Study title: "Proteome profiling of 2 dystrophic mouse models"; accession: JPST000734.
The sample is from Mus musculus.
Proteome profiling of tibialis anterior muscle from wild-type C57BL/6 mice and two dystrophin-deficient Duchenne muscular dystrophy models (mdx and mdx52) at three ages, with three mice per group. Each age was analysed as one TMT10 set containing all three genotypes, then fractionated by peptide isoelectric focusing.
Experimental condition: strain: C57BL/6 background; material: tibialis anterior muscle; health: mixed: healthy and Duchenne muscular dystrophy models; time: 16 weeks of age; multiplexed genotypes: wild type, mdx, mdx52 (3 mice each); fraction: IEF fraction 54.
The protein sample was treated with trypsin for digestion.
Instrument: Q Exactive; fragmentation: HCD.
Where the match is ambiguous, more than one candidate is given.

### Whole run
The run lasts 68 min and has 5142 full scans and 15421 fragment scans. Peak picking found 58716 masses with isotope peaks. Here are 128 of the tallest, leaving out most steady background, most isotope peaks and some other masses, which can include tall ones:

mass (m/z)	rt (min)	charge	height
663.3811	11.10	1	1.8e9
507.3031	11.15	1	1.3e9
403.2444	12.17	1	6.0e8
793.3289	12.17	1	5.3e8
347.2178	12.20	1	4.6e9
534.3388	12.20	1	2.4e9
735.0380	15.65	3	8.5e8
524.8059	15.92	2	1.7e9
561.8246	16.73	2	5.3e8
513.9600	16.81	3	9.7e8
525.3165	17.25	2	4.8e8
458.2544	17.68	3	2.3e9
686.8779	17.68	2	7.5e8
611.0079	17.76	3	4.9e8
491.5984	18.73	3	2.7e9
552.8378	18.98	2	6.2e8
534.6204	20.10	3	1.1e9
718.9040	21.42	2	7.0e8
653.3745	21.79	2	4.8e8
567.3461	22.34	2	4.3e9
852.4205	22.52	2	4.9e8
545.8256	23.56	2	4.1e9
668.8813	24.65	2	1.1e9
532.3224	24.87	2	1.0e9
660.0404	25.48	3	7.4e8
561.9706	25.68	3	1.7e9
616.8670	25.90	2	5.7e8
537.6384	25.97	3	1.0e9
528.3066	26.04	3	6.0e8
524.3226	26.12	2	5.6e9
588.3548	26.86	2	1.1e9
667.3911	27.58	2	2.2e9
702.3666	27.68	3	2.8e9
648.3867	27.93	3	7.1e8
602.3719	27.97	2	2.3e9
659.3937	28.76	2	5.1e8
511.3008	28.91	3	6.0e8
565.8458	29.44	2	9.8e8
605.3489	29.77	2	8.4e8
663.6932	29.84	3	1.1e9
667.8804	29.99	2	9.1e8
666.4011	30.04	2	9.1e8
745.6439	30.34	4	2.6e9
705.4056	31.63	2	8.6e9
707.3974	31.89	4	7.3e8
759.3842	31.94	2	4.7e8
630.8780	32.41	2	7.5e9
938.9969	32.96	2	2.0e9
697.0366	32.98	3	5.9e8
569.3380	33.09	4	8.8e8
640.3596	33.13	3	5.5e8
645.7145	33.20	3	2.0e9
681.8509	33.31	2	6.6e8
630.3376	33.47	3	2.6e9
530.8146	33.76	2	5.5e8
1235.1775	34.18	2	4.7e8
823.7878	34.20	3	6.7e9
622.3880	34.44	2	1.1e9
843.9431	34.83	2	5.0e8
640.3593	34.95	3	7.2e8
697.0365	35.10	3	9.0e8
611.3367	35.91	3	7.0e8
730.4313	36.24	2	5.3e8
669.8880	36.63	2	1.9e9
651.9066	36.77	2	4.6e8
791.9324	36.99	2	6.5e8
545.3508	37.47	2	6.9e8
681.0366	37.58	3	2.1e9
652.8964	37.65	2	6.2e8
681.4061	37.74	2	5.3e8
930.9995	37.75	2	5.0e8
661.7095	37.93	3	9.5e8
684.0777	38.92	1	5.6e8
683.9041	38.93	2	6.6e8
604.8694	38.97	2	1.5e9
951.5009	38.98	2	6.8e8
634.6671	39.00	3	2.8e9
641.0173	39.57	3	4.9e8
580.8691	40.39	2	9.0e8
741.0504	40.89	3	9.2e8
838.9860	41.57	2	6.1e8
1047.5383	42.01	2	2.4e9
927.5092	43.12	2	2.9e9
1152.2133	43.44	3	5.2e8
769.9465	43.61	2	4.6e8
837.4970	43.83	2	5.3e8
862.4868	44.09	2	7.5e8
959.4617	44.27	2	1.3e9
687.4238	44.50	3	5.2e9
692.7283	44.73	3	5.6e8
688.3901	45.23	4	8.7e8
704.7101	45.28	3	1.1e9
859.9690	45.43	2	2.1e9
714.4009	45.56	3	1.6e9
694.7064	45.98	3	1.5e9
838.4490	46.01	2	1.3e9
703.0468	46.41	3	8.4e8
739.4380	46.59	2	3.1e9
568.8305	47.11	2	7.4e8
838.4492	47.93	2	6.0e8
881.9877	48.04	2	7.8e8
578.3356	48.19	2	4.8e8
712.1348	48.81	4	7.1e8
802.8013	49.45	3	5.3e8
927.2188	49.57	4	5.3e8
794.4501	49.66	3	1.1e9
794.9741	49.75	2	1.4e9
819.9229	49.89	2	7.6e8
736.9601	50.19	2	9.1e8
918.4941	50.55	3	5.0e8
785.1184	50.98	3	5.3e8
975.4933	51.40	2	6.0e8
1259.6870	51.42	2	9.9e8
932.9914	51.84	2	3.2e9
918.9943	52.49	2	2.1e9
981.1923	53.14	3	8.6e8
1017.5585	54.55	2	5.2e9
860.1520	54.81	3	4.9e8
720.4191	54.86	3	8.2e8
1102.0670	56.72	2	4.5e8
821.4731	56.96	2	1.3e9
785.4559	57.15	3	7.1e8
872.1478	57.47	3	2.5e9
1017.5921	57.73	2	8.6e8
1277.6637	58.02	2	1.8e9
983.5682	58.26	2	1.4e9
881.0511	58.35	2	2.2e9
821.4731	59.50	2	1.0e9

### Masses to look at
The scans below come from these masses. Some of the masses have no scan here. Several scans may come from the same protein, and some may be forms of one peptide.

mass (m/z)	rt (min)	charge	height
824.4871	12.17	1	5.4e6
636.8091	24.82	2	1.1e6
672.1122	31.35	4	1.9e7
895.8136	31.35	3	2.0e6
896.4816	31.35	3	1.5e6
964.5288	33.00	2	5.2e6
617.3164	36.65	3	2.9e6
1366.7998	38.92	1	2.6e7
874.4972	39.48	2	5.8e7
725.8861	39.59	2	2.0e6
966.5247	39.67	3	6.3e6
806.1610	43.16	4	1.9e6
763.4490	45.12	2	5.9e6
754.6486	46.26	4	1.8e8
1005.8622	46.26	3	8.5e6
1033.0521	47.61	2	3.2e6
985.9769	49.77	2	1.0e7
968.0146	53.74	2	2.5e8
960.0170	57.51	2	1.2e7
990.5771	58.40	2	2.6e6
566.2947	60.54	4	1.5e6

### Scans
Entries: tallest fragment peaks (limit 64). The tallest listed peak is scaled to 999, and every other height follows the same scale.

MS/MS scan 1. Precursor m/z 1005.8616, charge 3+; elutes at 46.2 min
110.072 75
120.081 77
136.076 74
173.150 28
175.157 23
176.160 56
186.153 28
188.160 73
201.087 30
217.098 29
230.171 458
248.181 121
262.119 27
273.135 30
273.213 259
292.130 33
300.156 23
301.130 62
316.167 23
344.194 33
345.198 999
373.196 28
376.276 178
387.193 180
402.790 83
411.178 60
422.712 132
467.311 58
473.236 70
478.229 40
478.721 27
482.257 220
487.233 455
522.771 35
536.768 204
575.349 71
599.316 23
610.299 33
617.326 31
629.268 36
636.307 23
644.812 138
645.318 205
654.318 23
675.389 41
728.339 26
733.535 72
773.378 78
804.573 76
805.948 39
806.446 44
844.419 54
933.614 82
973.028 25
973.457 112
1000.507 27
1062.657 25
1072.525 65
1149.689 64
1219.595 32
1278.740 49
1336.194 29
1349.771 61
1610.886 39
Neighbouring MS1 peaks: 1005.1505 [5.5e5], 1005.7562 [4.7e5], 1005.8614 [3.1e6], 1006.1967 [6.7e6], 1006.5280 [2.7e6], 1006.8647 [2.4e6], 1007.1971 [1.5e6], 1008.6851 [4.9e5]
Match: [+229.1629]-N[+0.9840]HYQAEVFSVNFAESEEAK[+229.1629]K[+229.1629]
Conf.: high, 99%
Protein: Alpha-1-antitrypsin 1-5 (Serpina1e, Q00898) (or a close relative)
Ions assigned: 376.276 [y1 +K[+229.1629]], 733.535 [y2 +K[+229.1629]], 804.573 [y3 +A], 402.790 [y3^2], 933.614 [y4 +E], 467.311 [y4^2], 1062.657 [y5 +E], 1149.689 [y6 +S], 575.349 [y6^2], 1278.740 [y7 +E], 1349.771 [y8 +A], 675.389 [y8^2], 1610.886 [y10 +NF], 805.948 [y10^2], 1336.194 [y19^2], 345.198 [b1 +[+229.1629]-N[+0.9840]], 482.257 [b2 +H], 645.318 [b3 +Y], 773.378 [b4 +Q], 387.193 [b4^2], 844.419 [b5 +A], 422.712 [b5^2], 973.457 [b6 +E], 487.233 [b6^2], 1072.525 [b7 +V], 536.768 [b7^2], 1219.595 [b8 +F], 610.299 [b8^2], 478.229 [b6-H2O^2], 478.721 [b6-NH3^2], 644.812 [b9-H2O^2], 617.326 [a3], 201.087 [internal AE], 262.119 [internal NF], 273.135 [internal HY-CO], 292.130 [internal YQ], 300.156 [internal AEV], 301.130 [internal HY], 110.072 [Imm-H], 120.081 [Imm-F], 136.076 [Imm-Y], 230.171 [tag ion], 806.446 [y10^2 iso1]

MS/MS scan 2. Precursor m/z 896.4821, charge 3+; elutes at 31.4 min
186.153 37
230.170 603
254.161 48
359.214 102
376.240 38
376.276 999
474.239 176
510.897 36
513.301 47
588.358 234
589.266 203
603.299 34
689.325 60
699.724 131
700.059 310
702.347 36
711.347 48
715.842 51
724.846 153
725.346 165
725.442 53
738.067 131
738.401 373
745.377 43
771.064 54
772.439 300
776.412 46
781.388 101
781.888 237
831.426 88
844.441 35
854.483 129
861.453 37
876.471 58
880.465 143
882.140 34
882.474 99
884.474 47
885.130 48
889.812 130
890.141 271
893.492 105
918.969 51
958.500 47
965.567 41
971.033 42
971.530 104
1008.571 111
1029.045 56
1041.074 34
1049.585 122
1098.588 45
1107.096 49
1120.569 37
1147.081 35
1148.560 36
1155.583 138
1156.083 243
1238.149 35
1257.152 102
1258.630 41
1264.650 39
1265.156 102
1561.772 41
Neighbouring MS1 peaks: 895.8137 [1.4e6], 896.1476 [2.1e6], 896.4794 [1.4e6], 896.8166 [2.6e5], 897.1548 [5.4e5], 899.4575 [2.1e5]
Match: [+229.1629]-EDDRGVSQSSSALVPRPSPN[+0.9840]K[+229.1629] via the M+2 peak
Conf.: low, 60%
Protein: Junctophilin-1 (Jph1, Q9ET80), if the peptide is right
Ions assigned: 376.276 [y1 +K[+229.1629]], 588.358 [y3 +PN[+0.9840]], 772.439 [y5 +PS], 513.301 [y7^2 +PR], 971.033 [y17^2], 699.724 [y18^3 +R], 738.067 [y19^3 +D], 776.412 [y20^3 +D], 359.214 [b1 +[+229.1629]-E], 474.239 [b2 +D], 589.266 [b3 +D], 745.377 [b4 +R], 689.325 [b11^2], 724.846 [b12^2 +A], 1561.772 [b13 +L], 781.388 [b13^2], 1155.583 [b20^2], 1008.571 [y7-NH3], 884.474 [y15-NH3^2], 715.842 [b12-H2O^2], 1147.081 [b20-NH3^2], 889.812 [p-H2O^3], 890.141 [p-NH3^3], 254.161 [internal PR], 230.170 [tag ion], 700.059 [y18^3 iso1], 725.346 [b12^2 iso1], 738.401 [y19^3 iso1], 781.888 [b13^2 iso1], 971.530 [y17^2 iso1], 1156.083 [b20^2 iso1]

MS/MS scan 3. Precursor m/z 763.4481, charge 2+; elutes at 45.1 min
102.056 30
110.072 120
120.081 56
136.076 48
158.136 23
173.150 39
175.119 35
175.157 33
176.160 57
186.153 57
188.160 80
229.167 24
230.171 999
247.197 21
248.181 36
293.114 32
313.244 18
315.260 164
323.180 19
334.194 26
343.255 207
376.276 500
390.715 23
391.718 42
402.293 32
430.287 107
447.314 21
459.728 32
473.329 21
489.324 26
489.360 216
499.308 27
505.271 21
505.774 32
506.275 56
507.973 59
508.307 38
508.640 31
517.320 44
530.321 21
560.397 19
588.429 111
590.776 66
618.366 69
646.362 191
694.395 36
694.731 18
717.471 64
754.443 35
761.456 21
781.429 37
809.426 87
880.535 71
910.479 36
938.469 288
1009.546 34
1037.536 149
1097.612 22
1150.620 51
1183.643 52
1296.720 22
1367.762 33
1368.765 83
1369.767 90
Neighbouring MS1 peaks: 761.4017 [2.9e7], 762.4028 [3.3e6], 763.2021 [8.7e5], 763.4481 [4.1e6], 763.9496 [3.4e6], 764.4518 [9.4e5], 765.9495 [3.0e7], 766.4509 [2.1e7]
Match: [+229.1629]-LSSEYEVIK[+229.1629]
Conf.: high, 99%
Protein: Thyroid hormone receptor interactor 11 (Trip11, B2RY51)
Ions assigned: 376.276 [y1 +K[+229.1629]], 489.360 [y2 +I], 588.429 [y3 +V], 717.471 [y4 +E], 880.535 [y5 +Y], 1183.643 [y8 +SSE], 343.255 [b1 +[+229.1629]-L], 430.287 [b2 +S], 517.320 [b3 +S], 646.362 [b4 +E], 809.426 [b5 +Y], 938.469 [b6 +E], 1037.536 [b7 +V], 1150.620 [b8 +I], 499.308 [b3-H2O], 315.260 [a1], 402.293 [a2], 489.324 [a3], 618.366 [a4], 781.429 [a5], 910.479 [a6], 1009.546 [a7], 754.443 [p-H2O^2], 293.114 [internal EY], 102.056 [Imm-E], 136.076 [Imm-Y], 230.171 [tag ion]

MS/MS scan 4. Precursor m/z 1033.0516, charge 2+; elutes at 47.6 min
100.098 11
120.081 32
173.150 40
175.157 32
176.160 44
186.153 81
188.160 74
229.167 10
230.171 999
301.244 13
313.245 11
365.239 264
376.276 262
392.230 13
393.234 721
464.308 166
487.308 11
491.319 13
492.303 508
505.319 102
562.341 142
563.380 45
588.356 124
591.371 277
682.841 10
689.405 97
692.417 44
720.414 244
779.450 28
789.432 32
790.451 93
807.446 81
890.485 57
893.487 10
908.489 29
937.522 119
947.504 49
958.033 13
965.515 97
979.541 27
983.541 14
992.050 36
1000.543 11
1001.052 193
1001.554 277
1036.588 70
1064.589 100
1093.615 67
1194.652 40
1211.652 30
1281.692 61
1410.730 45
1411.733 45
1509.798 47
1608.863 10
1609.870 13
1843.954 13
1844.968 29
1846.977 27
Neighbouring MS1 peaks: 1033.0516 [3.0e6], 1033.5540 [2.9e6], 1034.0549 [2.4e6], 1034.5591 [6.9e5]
Match: [+229.1629]-YVVESTGVFTTM[+15.9949]EK[+229.1629]
Conf.: high, 99%
Protein: Glyceraldehyde-3-phosphate dehydrogenase (Gapdh, P16858)
Ions assigned: 376.276 [y1 +K[+229.1629]], 505.319 [y2 +E], 393.234 [b1 +[+229.1629]-Y], 492.303 [b2 +V], 591.371 [b3 +V], 720.414 [b4 +E], 807.446 [b5 +S], 908.489 [b6 +T], 965.515 [b7 +G], 1064.589 [b8 +V], 1211.652 [b9 +F], 487.308 [y2-H2O], 588.356 [y3-CH4SO], 689.405 [y4-CH4SO], 790.451 [y5-CH4SO], 1093.615 [y8-CH4SO], 1194.652 [y9-CH4SO], 1281.692 [y10-CH4SO], 1410.730 [y11-CH4SO], 1509.798 [y12-CH4SO], 1608.863 [y13-CH4SO], 789.432 [b5-H2O], 890.485 [b6-H2O], 947.504 [b7-H2O], 365.239 [a1], 464.308 [a2], 563.380 [a3], 692.417 [a4], 779.450 [a5], 937.522 [a7], 1036.588 [a8], 1001.052 [p-CH4SO^2], 120.081 [Imm-F], 230.171 [tag ion], 1001.554 [p-CH4SO^2 iso1], 1411.733 [y11-CH4SO iso1], 1609.870 [y13-CH4SO iso1]

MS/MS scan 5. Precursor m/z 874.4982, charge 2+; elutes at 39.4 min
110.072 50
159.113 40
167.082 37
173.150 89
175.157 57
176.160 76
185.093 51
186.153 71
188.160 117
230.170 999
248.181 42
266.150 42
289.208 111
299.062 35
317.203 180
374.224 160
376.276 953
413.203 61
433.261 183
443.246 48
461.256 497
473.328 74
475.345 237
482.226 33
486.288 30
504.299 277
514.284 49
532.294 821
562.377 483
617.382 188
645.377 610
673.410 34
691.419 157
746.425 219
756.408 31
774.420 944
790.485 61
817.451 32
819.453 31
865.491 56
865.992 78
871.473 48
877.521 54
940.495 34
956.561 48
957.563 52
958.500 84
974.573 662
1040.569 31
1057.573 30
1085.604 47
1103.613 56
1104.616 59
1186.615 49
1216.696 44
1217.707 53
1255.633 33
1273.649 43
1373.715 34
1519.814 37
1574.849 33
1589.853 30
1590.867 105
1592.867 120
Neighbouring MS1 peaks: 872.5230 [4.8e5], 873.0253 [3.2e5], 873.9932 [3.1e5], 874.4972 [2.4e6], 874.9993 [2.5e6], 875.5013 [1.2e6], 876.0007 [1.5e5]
Match: [+229.1629]-SGSALEPSVESVK[+229.1629]
Conf.: high, 99%
Protein: Protein phosphatase 1B (Ppm1b, P36993)
Ions assigned: 376.276 [y1 +K[+229.1629]], 475.345 [y2 +V], 562.377 [y3 +S], 691.419 [y4 +E], 790.485 [y5 +V], 877.521 [y6 +S], 974.573 [y7 +P], 1103.613 [y8 +E], 1216.696 [y9 +L], 317.203 [b1 +[+229.1629]-S], 374.224 [b2 +G], 461.256 [b3 +S], 532.294 [b4 +A], 645.377 [b5 +L], 774.420 [b6 +E], 871.473 [b7 +P], 958.500 [b8 +S], 1057.573 [b9 +V], 1186.615 [b10 +E], 1273.649 [b11 +S], 673.410 [y4-H2O], 956.561 [y7-H2O], 1085.604 [y8-H2O], 443.246 [b3-H2O], 514.284 [b4-H2O], 756.408 [b6-H2O], 940.495 [b8-H2O], 1255.633 [b11-H2O], 289.208 [a1], 433.261 [a3], 504.299 [a4], 617.382 [a5], 746.425 [a6], 865.491 [p-H2O^2], 167.082 [internal PS-H2O], 185.093 [internal PS], 413.203 [internal EPSV], 230.170 [tag ion], 865.992 [p-H2O^2 iso1], 957.563 [y7-H2O iso1], 1104.616 [y8 iso1], 1217.707 [y9 iso1]

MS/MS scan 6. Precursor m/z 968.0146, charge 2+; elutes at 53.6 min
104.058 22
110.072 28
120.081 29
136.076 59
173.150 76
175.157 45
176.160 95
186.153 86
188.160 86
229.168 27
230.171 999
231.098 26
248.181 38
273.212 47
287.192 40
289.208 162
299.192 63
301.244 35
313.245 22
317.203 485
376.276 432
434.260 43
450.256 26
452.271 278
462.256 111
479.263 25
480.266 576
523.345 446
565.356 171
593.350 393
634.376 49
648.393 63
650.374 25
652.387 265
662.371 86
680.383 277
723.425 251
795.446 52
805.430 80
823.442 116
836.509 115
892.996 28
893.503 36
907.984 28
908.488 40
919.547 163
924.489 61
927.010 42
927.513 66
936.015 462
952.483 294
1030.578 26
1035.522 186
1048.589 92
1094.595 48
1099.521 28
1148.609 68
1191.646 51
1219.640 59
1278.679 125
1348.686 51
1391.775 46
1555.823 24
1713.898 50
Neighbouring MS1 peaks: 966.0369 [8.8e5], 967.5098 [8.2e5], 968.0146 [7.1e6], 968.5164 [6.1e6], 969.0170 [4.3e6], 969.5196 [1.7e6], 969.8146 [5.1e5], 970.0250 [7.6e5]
Match: [+229.1629]-SYLSE[+14.0157]EM[+15.9949]IAEFK[+229.1629]
Conf.: fairly high, 90%
Protein: Troponin C, skeletal muscle (Tnnc2, P20801)
Ions assigned: 376.276 [y1 +K[+229.1629]], 523.345 [y2 +F], 652.387 [y3 +E], 723.425 [y4 +A], 836.509 [y5 +I], 317.203 [b1 +[+229.1629]-S], 480.266 [b2 +Y], 593.350 [b3 +L], 680.383 [b4 +S], 823.442 [b5 +E[+14.0157]], 952.483 [b6 +E], 1099.521 [b7 +M[+15.9949]], 634.376 [y3-H2O], 919.547 [y6-CH4SO], 1048.589 [y7-CH4SO], 1191.646 [y8-CH4SO], 1278.679 [y9-CH4SO], 462.256 [b2-H2O], 662.371 [b4-H2O], 805.430 [b5-H2O], 1035.522 [b7-CH4SO], 1148.609 [b8-CH4SO], 1219.640 [b9-CH4SO], 1348.686 [b10-CH4SO], 289.208 [a1], 452.271 [a2], 565.356 [a3], 795.446 [a5], 924.489 [a6], 936.015 [p-CH4SO^2], 231.098 [internal SE[+14.0157]], 120.081 [Imm-F], 136.076 [Imm-Y], 230.171 [tag ion]

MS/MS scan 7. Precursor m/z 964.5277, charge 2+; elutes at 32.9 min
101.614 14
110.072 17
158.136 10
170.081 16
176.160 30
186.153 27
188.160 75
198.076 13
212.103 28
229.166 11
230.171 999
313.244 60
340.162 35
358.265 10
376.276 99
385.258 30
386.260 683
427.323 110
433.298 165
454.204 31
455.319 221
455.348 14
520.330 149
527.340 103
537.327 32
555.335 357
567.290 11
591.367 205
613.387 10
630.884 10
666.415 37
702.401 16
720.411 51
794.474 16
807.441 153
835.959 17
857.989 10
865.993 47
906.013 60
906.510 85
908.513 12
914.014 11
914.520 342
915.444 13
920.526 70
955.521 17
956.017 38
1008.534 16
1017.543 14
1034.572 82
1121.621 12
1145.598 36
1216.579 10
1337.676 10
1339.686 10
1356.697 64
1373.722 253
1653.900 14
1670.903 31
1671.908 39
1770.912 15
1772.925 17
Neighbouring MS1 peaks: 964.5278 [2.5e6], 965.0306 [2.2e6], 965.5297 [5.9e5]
Match: [+229.1629]-PK[+100.0160]PNQNLSEASGK[+229.1629]
Conf.: fairly high, 90%
Protein: Synaptopodin (Synpo, Q8CC35)
Ions assigned: 376.276 [y1 +K[+229.1629]], 433.298 [y2 +G], 520.330 [y3 +S], 591.367 [y4 +A], 720.411 [y5 +E], 807.441 [y6 +S], 920.526 [y7 +L], 1034.572 [y8 +N], 1373.722 [y11 +PNQ], 555.335 [b2 +[+229.1629]-PK[+100.0160]], 1008.534 [b6], 1121.621 [b7 +L], 358.265 [y1-H2O], 702.401 [y5-H2O], 1017.543 [y8-NH3], 1145.598 [y9-NH3], 1356.697 [y11-NH3], 537.327 [b2-H2O], 527.340 [a2], 955.521 [p-H2O^2], 956.017 [p-NH3^2], 340.162 [internal PNQ], 454.204 [internal PNQN], 567.290 [internal PNQNL], 230.171 [tag ion]

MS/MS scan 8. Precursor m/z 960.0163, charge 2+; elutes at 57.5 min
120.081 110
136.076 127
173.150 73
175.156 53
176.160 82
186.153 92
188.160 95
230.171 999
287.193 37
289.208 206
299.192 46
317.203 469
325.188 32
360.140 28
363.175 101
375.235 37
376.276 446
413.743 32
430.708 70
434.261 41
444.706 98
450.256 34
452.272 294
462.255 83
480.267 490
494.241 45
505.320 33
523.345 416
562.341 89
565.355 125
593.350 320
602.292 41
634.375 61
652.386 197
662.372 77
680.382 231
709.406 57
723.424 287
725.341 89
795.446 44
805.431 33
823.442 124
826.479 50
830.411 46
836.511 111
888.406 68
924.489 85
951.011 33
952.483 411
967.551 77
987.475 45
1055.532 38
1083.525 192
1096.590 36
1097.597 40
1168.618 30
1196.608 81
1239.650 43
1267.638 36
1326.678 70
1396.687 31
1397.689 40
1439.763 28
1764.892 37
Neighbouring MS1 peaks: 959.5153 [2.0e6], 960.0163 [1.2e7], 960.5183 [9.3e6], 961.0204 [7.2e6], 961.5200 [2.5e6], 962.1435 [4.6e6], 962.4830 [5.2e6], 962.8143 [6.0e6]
Compared with scan 6, the neutral mass is about 16.00 Da lighter. Recurring here: scan 6's b4, b5, b6, y1, y2, y3, y4 and y5. Shifted by that mass: scan 6's b7 to 1083.525.
Match: [+229.1629]-SYLSE[+14.0157]EMIAEFK[+229.1629]
Conf.: fairly high, 90%
Protein: Troponin C, skeletal muscle (Tnnc2, P20801)
Ions assigned: 376.276 [y1 +K[+229.1629]], 523.345 [y2 +F], 652.386 [y3 +E], 723.424 [y4 +A], 836.511 [y5 +I], 967.551 [y6 +M], 1096.590 [y7 +E], 1239.650 [y8 +E[+14.0157]], 1326.678 [y9 +S], 1439.763 [y10 +L], 317.203 [b1 +[+229.1629]-S], 480.267 [b2 +Y], 593.350 [b3 +L], 680.382 [b4 +S], 823.442 [b5 +E[+14.0157]], 952.483 [b6 +E], 1083.525 [b7 +M], 1196.608 [b8 +I], 1267.638 [b9 +A], 1396.687 [b10 +E], 634.375 [y3-H2O], 462.255 [b2-H2O], 662.372 [b4-H2O], 805.431 [b5-H2O], 289.208 [a1], 452.272 [a2], 565.355 [a3], 795.446 [a5], 924.489 [a6], 1055.532 [a7], 1168.618 [a8], 951.011 [p-H2O^2], 360.140 [internal SE[+14.0157]E], 120.081 [Imm-F], 136.076 [Imm-Y], 230.171 [tag ion], 1097.597 [y7 iso1], 1397.689 [b10 iso1]

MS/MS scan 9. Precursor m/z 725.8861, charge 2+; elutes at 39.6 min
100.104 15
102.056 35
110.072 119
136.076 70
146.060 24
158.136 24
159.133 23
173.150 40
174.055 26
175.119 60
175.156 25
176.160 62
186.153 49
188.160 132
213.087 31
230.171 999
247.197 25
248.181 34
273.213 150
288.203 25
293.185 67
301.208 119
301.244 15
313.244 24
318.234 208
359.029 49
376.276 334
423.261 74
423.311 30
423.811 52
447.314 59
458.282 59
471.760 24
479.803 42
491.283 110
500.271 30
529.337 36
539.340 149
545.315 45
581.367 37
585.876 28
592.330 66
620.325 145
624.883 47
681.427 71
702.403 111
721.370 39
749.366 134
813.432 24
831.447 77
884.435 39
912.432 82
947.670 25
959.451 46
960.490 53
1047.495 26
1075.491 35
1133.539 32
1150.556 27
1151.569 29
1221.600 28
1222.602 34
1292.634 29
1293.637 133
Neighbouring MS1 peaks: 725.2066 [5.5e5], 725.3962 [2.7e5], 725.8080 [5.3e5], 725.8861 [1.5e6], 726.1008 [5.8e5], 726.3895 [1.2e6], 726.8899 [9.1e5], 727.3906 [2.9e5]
Match: [+229.1629]-AW[+3.9949]EEYYK[+229.1629]
Conf.: fairly high, 90%
Protein: Far upstream element-binding protein 2 (Khsrp, Q3U0V1) (or a close relative)
Ions assigned: 376.276 [y1 +K[+229.1629]], 539.340 [y2 +Y], 702.403 [y3 +Y], 831.447 [y4 +E], 960.490 [y5 +E], 1150.556 [y6 +W[+3.9949]], 301.208 [b1 +[+229.1629]-A], 491.283 [b2 +W[+3.9949]], 620.325 [b3 +E], 749.366 [b4 +E], 912.432 [b5 +Y], 1075.491 [b6 +Y], 813.432 [y4-H2O], 1133.539 [y6-NH3], 273.213 [a1], 592.330 [a3], 721.370 [a4], 884.435 [a5], 1047.495 [a6], 102.056 [Imm-E], 136.076 [Imm-Y], 230.171 [tag ion], 1151.569 [y6 iso1]

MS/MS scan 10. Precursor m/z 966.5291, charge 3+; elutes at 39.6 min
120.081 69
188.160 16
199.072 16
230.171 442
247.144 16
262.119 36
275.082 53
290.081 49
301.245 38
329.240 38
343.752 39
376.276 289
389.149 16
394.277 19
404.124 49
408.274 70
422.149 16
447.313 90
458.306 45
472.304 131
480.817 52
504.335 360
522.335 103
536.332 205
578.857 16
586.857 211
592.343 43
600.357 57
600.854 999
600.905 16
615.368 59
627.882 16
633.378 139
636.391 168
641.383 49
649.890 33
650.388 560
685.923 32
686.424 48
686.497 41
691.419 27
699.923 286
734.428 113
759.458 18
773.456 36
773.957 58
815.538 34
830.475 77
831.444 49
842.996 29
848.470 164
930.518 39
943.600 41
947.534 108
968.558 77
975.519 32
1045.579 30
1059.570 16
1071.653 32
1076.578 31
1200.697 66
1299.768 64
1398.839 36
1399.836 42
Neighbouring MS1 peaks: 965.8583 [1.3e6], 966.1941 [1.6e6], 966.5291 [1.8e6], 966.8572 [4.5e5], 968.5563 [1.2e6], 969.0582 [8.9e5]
Match: no confident match

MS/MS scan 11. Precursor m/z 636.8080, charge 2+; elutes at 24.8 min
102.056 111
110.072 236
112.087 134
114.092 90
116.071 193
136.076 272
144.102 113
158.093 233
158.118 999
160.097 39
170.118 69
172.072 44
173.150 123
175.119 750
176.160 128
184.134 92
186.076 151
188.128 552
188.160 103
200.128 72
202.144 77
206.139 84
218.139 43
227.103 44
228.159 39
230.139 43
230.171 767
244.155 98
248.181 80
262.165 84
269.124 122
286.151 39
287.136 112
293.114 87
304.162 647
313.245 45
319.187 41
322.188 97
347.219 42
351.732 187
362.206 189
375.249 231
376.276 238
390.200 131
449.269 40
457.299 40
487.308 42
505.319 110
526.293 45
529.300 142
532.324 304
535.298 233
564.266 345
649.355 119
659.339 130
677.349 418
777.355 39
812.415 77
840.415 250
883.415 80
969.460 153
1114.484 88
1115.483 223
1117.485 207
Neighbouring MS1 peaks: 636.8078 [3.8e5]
Match: [+229.1629]-C[+57.0215]SSLYEER
Conf.: fairly high, 85%
Protein: Plexin-D1 (Plxnd1, Q3UH93)
Ions assigned: 175.119 [y1 +R], 304.162 [y2 +E], 883.415 [y7], 390.200 [b1 +[+229.1629]-C[+57.0215]], 564.266 [b3 +SS], 677.349 [b4 +L], 840.415 [b5 +Y], 969.460 [b6 +E], 158.093 [y1-NH3], 286.151 [y2-H2O], 287.136 [y2-NH3], 659.339 [b4-H2O], 362.206 [a1], 649.355 [a4], 812.415 [a5], 102.056 [Imm-E], 112.087 [Imm-R-NH3], 136.076 [Imm-Y], 230.171 [tag ion]

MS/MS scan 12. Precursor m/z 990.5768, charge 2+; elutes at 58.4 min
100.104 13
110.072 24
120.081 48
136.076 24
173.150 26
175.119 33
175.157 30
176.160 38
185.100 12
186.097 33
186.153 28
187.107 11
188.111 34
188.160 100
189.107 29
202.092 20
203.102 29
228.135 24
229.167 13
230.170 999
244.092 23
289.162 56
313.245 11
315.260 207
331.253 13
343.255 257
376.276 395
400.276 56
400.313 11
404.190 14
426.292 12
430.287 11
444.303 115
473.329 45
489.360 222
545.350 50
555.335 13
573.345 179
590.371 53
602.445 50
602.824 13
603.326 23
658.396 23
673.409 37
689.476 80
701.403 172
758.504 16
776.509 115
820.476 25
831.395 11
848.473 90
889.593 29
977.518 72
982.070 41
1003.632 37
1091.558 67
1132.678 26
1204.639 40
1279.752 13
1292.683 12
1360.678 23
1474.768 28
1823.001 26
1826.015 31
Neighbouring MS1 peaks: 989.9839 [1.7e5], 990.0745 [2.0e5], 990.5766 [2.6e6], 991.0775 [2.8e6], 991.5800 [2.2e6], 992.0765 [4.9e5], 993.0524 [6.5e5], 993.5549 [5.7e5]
Match: [+229.1629]-ITEQFENLSSILK[+229.1629]
Conf.: high, 99%
Protein: Sorting nexin-13 (Snx13, Q6PHS6)
Ions assigned: 376.276 [y1 +K[+229.1629]], 489.360 [y2 +L], 602.445 [y3 +I], 689.476 [y4 +S], 776.509 [y5 +S], 889.593 [y6 +L], 1003.632 [y7 +N], 1132.678 [y8 +E], 1279.752 [y9 +F], 343.255 [b1 +[+229.1629]-I], 444.303 [b2 +T], 573.345 [b3 +E], 701.403 [b4 +Q], 848.473 [b5 +F], 977.518 [b6 +E], 1091.558 [b7 +N], 1204.639 [b8 +L], 758.504 [y5-H2O], 426.292 [b2-H2O], 555.335 [b3-H2O], 1474.768 [b11-NH3], 315.260 [a1], 545.350 [a3], 673.409 [a4], 820.476 [a5], 982.070 [p-NH3^2], 228.135 [internal NL], 244.092 [internal EN], 120.081 [Imm-F], 230.170 [tag ion]

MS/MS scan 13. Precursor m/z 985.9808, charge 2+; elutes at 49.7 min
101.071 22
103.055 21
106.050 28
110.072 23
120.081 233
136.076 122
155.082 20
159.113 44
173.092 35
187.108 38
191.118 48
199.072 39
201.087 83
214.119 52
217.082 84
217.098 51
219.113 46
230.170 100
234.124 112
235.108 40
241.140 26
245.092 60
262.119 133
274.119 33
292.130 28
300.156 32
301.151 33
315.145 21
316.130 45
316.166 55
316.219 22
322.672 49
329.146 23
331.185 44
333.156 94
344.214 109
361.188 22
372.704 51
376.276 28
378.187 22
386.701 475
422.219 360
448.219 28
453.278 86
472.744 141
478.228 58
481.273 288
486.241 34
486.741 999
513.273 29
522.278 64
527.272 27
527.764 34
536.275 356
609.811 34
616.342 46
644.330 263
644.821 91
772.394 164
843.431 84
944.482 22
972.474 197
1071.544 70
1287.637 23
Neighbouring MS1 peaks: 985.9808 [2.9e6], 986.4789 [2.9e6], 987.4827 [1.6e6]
Match: [+229.1629]-NHYQAEVFSVNFAES
Conf.: high, 99%
Protein: Alpha-1-antitrypsin 1-5 (Serpina1e, Q00898) (or a close relative)
Ions assigned: 106.050 [y1 +S], 344.214 [b1 +[+229.1629]-N], 481.273 [b2 +H], 644.330 [b3 +Y], 772.394 [b4 +Q], 843.431 [b5 +A], 972.474 [b6 +E], 1071.544 [b7 +V], 536.275 [b7^2], 609.811 [b8^2 +F], 217.082 [y2-H2O], 527.272 [b7-H2O^2], 527.764 [b7-NH3^2], 1287.637 [b9-H2O], 316.219 [a1], 453.278 [a2], 616.342 [a3], 944.482 [a6], 300.156 [internal AEV], 301.151 [internal SVN], 329.146 [internal QAE], 333.156 [internal NFA], 361.188 [internal VNF], 448.219 [internal FSVN], 101.071 [Imm-Q], 110.072 [Imm-H], 120.081 [Imm-F], 136.076 [Imm-Y], 230.170 [tag ion]

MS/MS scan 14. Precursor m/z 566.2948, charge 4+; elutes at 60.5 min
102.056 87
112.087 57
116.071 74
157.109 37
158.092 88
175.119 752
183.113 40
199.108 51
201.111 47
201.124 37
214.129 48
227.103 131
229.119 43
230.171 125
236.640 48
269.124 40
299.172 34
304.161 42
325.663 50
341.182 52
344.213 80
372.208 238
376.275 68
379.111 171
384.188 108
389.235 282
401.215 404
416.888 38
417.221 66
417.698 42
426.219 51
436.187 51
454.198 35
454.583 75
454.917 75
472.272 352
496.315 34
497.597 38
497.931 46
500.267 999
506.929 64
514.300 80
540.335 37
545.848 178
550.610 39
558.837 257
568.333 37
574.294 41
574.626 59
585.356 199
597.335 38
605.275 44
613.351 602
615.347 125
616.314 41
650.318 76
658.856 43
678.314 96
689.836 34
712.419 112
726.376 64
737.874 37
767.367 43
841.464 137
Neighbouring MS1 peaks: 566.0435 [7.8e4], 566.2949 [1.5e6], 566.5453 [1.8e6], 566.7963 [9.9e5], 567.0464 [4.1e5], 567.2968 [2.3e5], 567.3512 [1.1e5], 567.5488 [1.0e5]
Match: no confident match

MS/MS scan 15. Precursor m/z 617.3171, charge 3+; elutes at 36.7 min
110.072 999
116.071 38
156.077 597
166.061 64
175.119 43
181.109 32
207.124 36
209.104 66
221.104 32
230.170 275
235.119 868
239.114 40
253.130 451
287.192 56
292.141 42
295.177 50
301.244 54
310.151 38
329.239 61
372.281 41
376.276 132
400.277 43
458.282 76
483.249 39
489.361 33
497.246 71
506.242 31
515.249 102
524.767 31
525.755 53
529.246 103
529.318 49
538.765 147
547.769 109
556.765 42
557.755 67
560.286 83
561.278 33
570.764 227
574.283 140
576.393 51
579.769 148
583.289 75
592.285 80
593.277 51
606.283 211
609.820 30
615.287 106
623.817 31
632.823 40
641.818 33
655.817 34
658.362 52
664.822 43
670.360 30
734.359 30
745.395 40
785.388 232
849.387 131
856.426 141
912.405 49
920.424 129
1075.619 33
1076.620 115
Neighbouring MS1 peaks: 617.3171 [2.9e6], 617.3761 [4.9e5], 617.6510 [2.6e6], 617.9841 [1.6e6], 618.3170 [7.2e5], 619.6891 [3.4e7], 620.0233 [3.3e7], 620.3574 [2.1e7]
Match: [+229.1629]-VEM[+15.9949]EDAHTAVVGIPH
Conf.: high, 99%
Protein: Protein phosphatase 1B (Ppm1b, P36993)
Ions assigned: 156.077 [y1 +H], 253.130 [y2 +P], 329.239 [b1 +[+229.1629]-V], 458.282 [b2 +E], 734.359 [b4 +M[+15.9949]E], 849.387 [b5 +D], 920.424 [b6 +A], 529.246 [b7^2 +H], 579.769 [b8^2 +T], 615.287 [b9^2 +A], 664.822 [b10^2 +V], 235.119 [y2-H2O], 670.360 [b4-CH4SO], 785.388 [b5-CH4SO], 856.426 [b6-CH4SO], 570.764 [b8-H2O^2], 606.283 [b9-H2O^2], 655.817 [b10-H2O^2], 301.244 [a1], 181.109 [internal AH-CO], 209.104 [internal AH], 221.104 [internal HT-H2O], 239.114 [internal HT], 292.141 [internal AHT-H2O], 310.151 [internal AHT], 110.072 [Imm-H], 230.170 [tag ion]

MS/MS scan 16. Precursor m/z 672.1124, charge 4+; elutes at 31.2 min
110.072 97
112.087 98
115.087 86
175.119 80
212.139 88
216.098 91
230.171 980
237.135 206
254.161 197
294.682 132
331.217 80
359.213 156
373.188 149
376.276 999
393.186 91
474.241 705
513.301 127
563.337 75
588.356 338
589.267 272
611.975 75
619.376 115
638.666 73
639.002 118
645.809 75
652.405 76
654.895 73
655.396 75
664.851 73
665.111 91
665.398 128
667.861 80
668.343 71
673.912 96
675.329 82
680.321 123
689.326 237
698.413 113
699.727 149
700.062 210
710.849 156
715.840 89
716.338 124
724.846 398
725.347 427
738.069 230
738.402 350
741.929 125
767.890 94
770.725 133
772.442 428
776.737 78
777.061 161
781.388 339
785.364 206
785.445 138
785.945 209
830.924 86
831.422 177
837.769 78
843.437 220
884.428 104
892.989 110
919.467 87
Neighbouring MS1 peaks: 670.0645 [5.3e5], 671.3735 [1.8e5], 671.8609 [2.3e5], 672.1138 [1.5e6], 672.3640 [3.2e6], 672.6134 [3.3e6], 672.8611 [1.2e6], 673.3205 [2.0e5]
Match: [+229.1629]-EDDRGVSQSSSALVPRPSPN[+0.9840]K[+229.1629]
Conf.: high, 98%
Protein: Junctophilin-1 (Jph1, Q9ET80)
Ions assigned: 376.276 [y1 +K[+229.1629]], 588.356 [y3 +PN[+0.9840]], 294.682 [y3^2], 772.442 [y5 +PS], 513.301 [y7^2 +PR], 619.376 [y9^2 +LV], 654.895 [y10^2 +A], 698.413 [y11^2 +S], 741.929 [y12^2 +S], 785.445 [y13^2 +S], 892.989 [y15^2 +SQ], 699.727 [y18^3 +RGV], 738.069 [y19^3 +D], 359.213 [b1 +[+229.1629]-E], 474.241 [b2 +D], 589.267 [b3 +D], 373.188 [b4^2 +R], 645.809 [b10^2], 689.326 [b11^2 +S], 724.846 [b12^2 +A], 781.388 [b13^2 +L], 830.924 [b14^2 +V], 638.666 [b16^3 +PR], 770.725 [b20^3], 785.364 [b5-NH3], 393.186 [b5-NH3^2], 884.428 [b6-NH3], 680.321 [b11-H2O^2], 715.840 [b12-H2O^2], 716.338 [b12-NH3^2], 331.217 [a1], 667.861 [p-NH3^4], 216.098 [internal SQ], 254.161 [internal PR], 112.087 [Imm-R-NH3], 230.171 [tag ion], 639.002 [b16^3 iso1], 655.396 [y10^2 iso1], 700.062 [y18^3 iso1], 725.347 [b12^2 iso1], 738.402 [y19^3 iso1], 785.945 [y13^2 iso1]

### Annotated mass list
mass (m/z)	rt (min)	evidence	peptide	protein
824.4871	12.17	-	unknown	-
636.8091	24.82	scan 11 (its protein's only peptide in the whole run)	[+229.1629]-C[+57.0215]SSLYEER	Plxnd1 (rests on one peptide)
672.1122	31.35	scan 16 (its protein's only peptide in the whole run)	[+229.1629]-EDDRGVSQSSSALVPRPSPN[+0.9840]K[+229.1629]	Jph1 (rests on one peptide)
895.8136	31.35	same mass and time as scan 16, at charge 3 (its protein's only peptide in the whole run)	[+229.1629]-EDDRGVSQSSSALVPRPSPN[+0.9840]K[+229.1629]	Jph1 (rests on one peptide)
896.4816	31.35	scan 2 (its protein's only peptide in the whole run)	[+229.1629]-EDDRGVSQSSSALVPRPSPN[+0.9840]K[+229.1629] via the M+2 peak (uncertain)	Jph1, if the peptide is right (rests on one peptide)
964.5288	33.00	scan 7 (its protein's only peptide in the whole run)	[+229.1629]-PK[+100.0160]PNQNLSEASGK[+229.1629]	Synpo (rests on one peptide)
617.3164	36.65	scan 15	[+229.1629]-VEM[+15.9949]EDAHTAVVGIPH	Ppm1b
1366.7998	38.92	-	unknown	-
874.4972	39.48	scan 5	[+229.1629]-SGSALEPSVESVK[+229.1629]	Ppm1b
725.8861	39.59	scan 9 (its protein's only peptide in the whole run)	[+229.1629]-AW[+3.9949]EEYYK[+229.1629]	Khsrp (or a close relative) (rests on one peptide)
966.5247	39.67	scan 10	unknown	-
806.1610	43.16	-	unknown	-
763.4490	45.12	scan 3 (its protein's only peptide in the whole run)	[+229.1629]-LSSEYEVIK[+229.1629]	Trip11 (rests on one peptide)
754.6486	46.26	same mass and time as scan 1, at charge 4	[+229.1629]-N[+0.9840]HYQAEVFSVNFAESEEAK[+229.1629]K[+229.1629]	Serpina1e (or a close relative)
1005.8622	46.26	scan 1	[+229.1629]-N[+0.9840]HYQAEVFSVNFAESEEAK[+229.1629]K[+229.1629]	Serpina1e (or a close relative)
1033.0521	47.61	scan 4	[+229.1629]-YVVESTGVFTTM[+15.9949]EK[+229.1629]	Gapdh
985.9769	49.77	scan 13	[+229.1629]-NHYQAEVFSVNFAES	Serpina1e (or a close relative)
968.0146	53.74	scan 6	[+229.1629]-SYLSE[+14.0157]EM[+15.9949]IAEFK[+229.1629]	Tnnc2
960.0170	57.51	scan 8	[+229.1629]-SYLSE[+14.0157]EMIAEFK[+229.1629]	Tnnc2
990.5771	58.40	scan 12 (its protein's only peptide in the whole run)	[+229.1629]-ITEQFENLSSILK[+229.1629]	Snx13 (rests on one peptide)
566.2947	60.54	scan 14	unknown	-

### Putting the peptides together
- Scans 1 and 13: 2 peptides of Alpha-1-antitrypsin 1-5 (Serpina1e, Q00898). These scans cover residues 154-173 of its 413 residues. Each could also come from a close relative.
- Scans 5 and 15: 2 peptides of Protein phosphatase 1B (Ppm1b, P36993). These scans cover residues 34-48 and 91-103 of its 390 residues.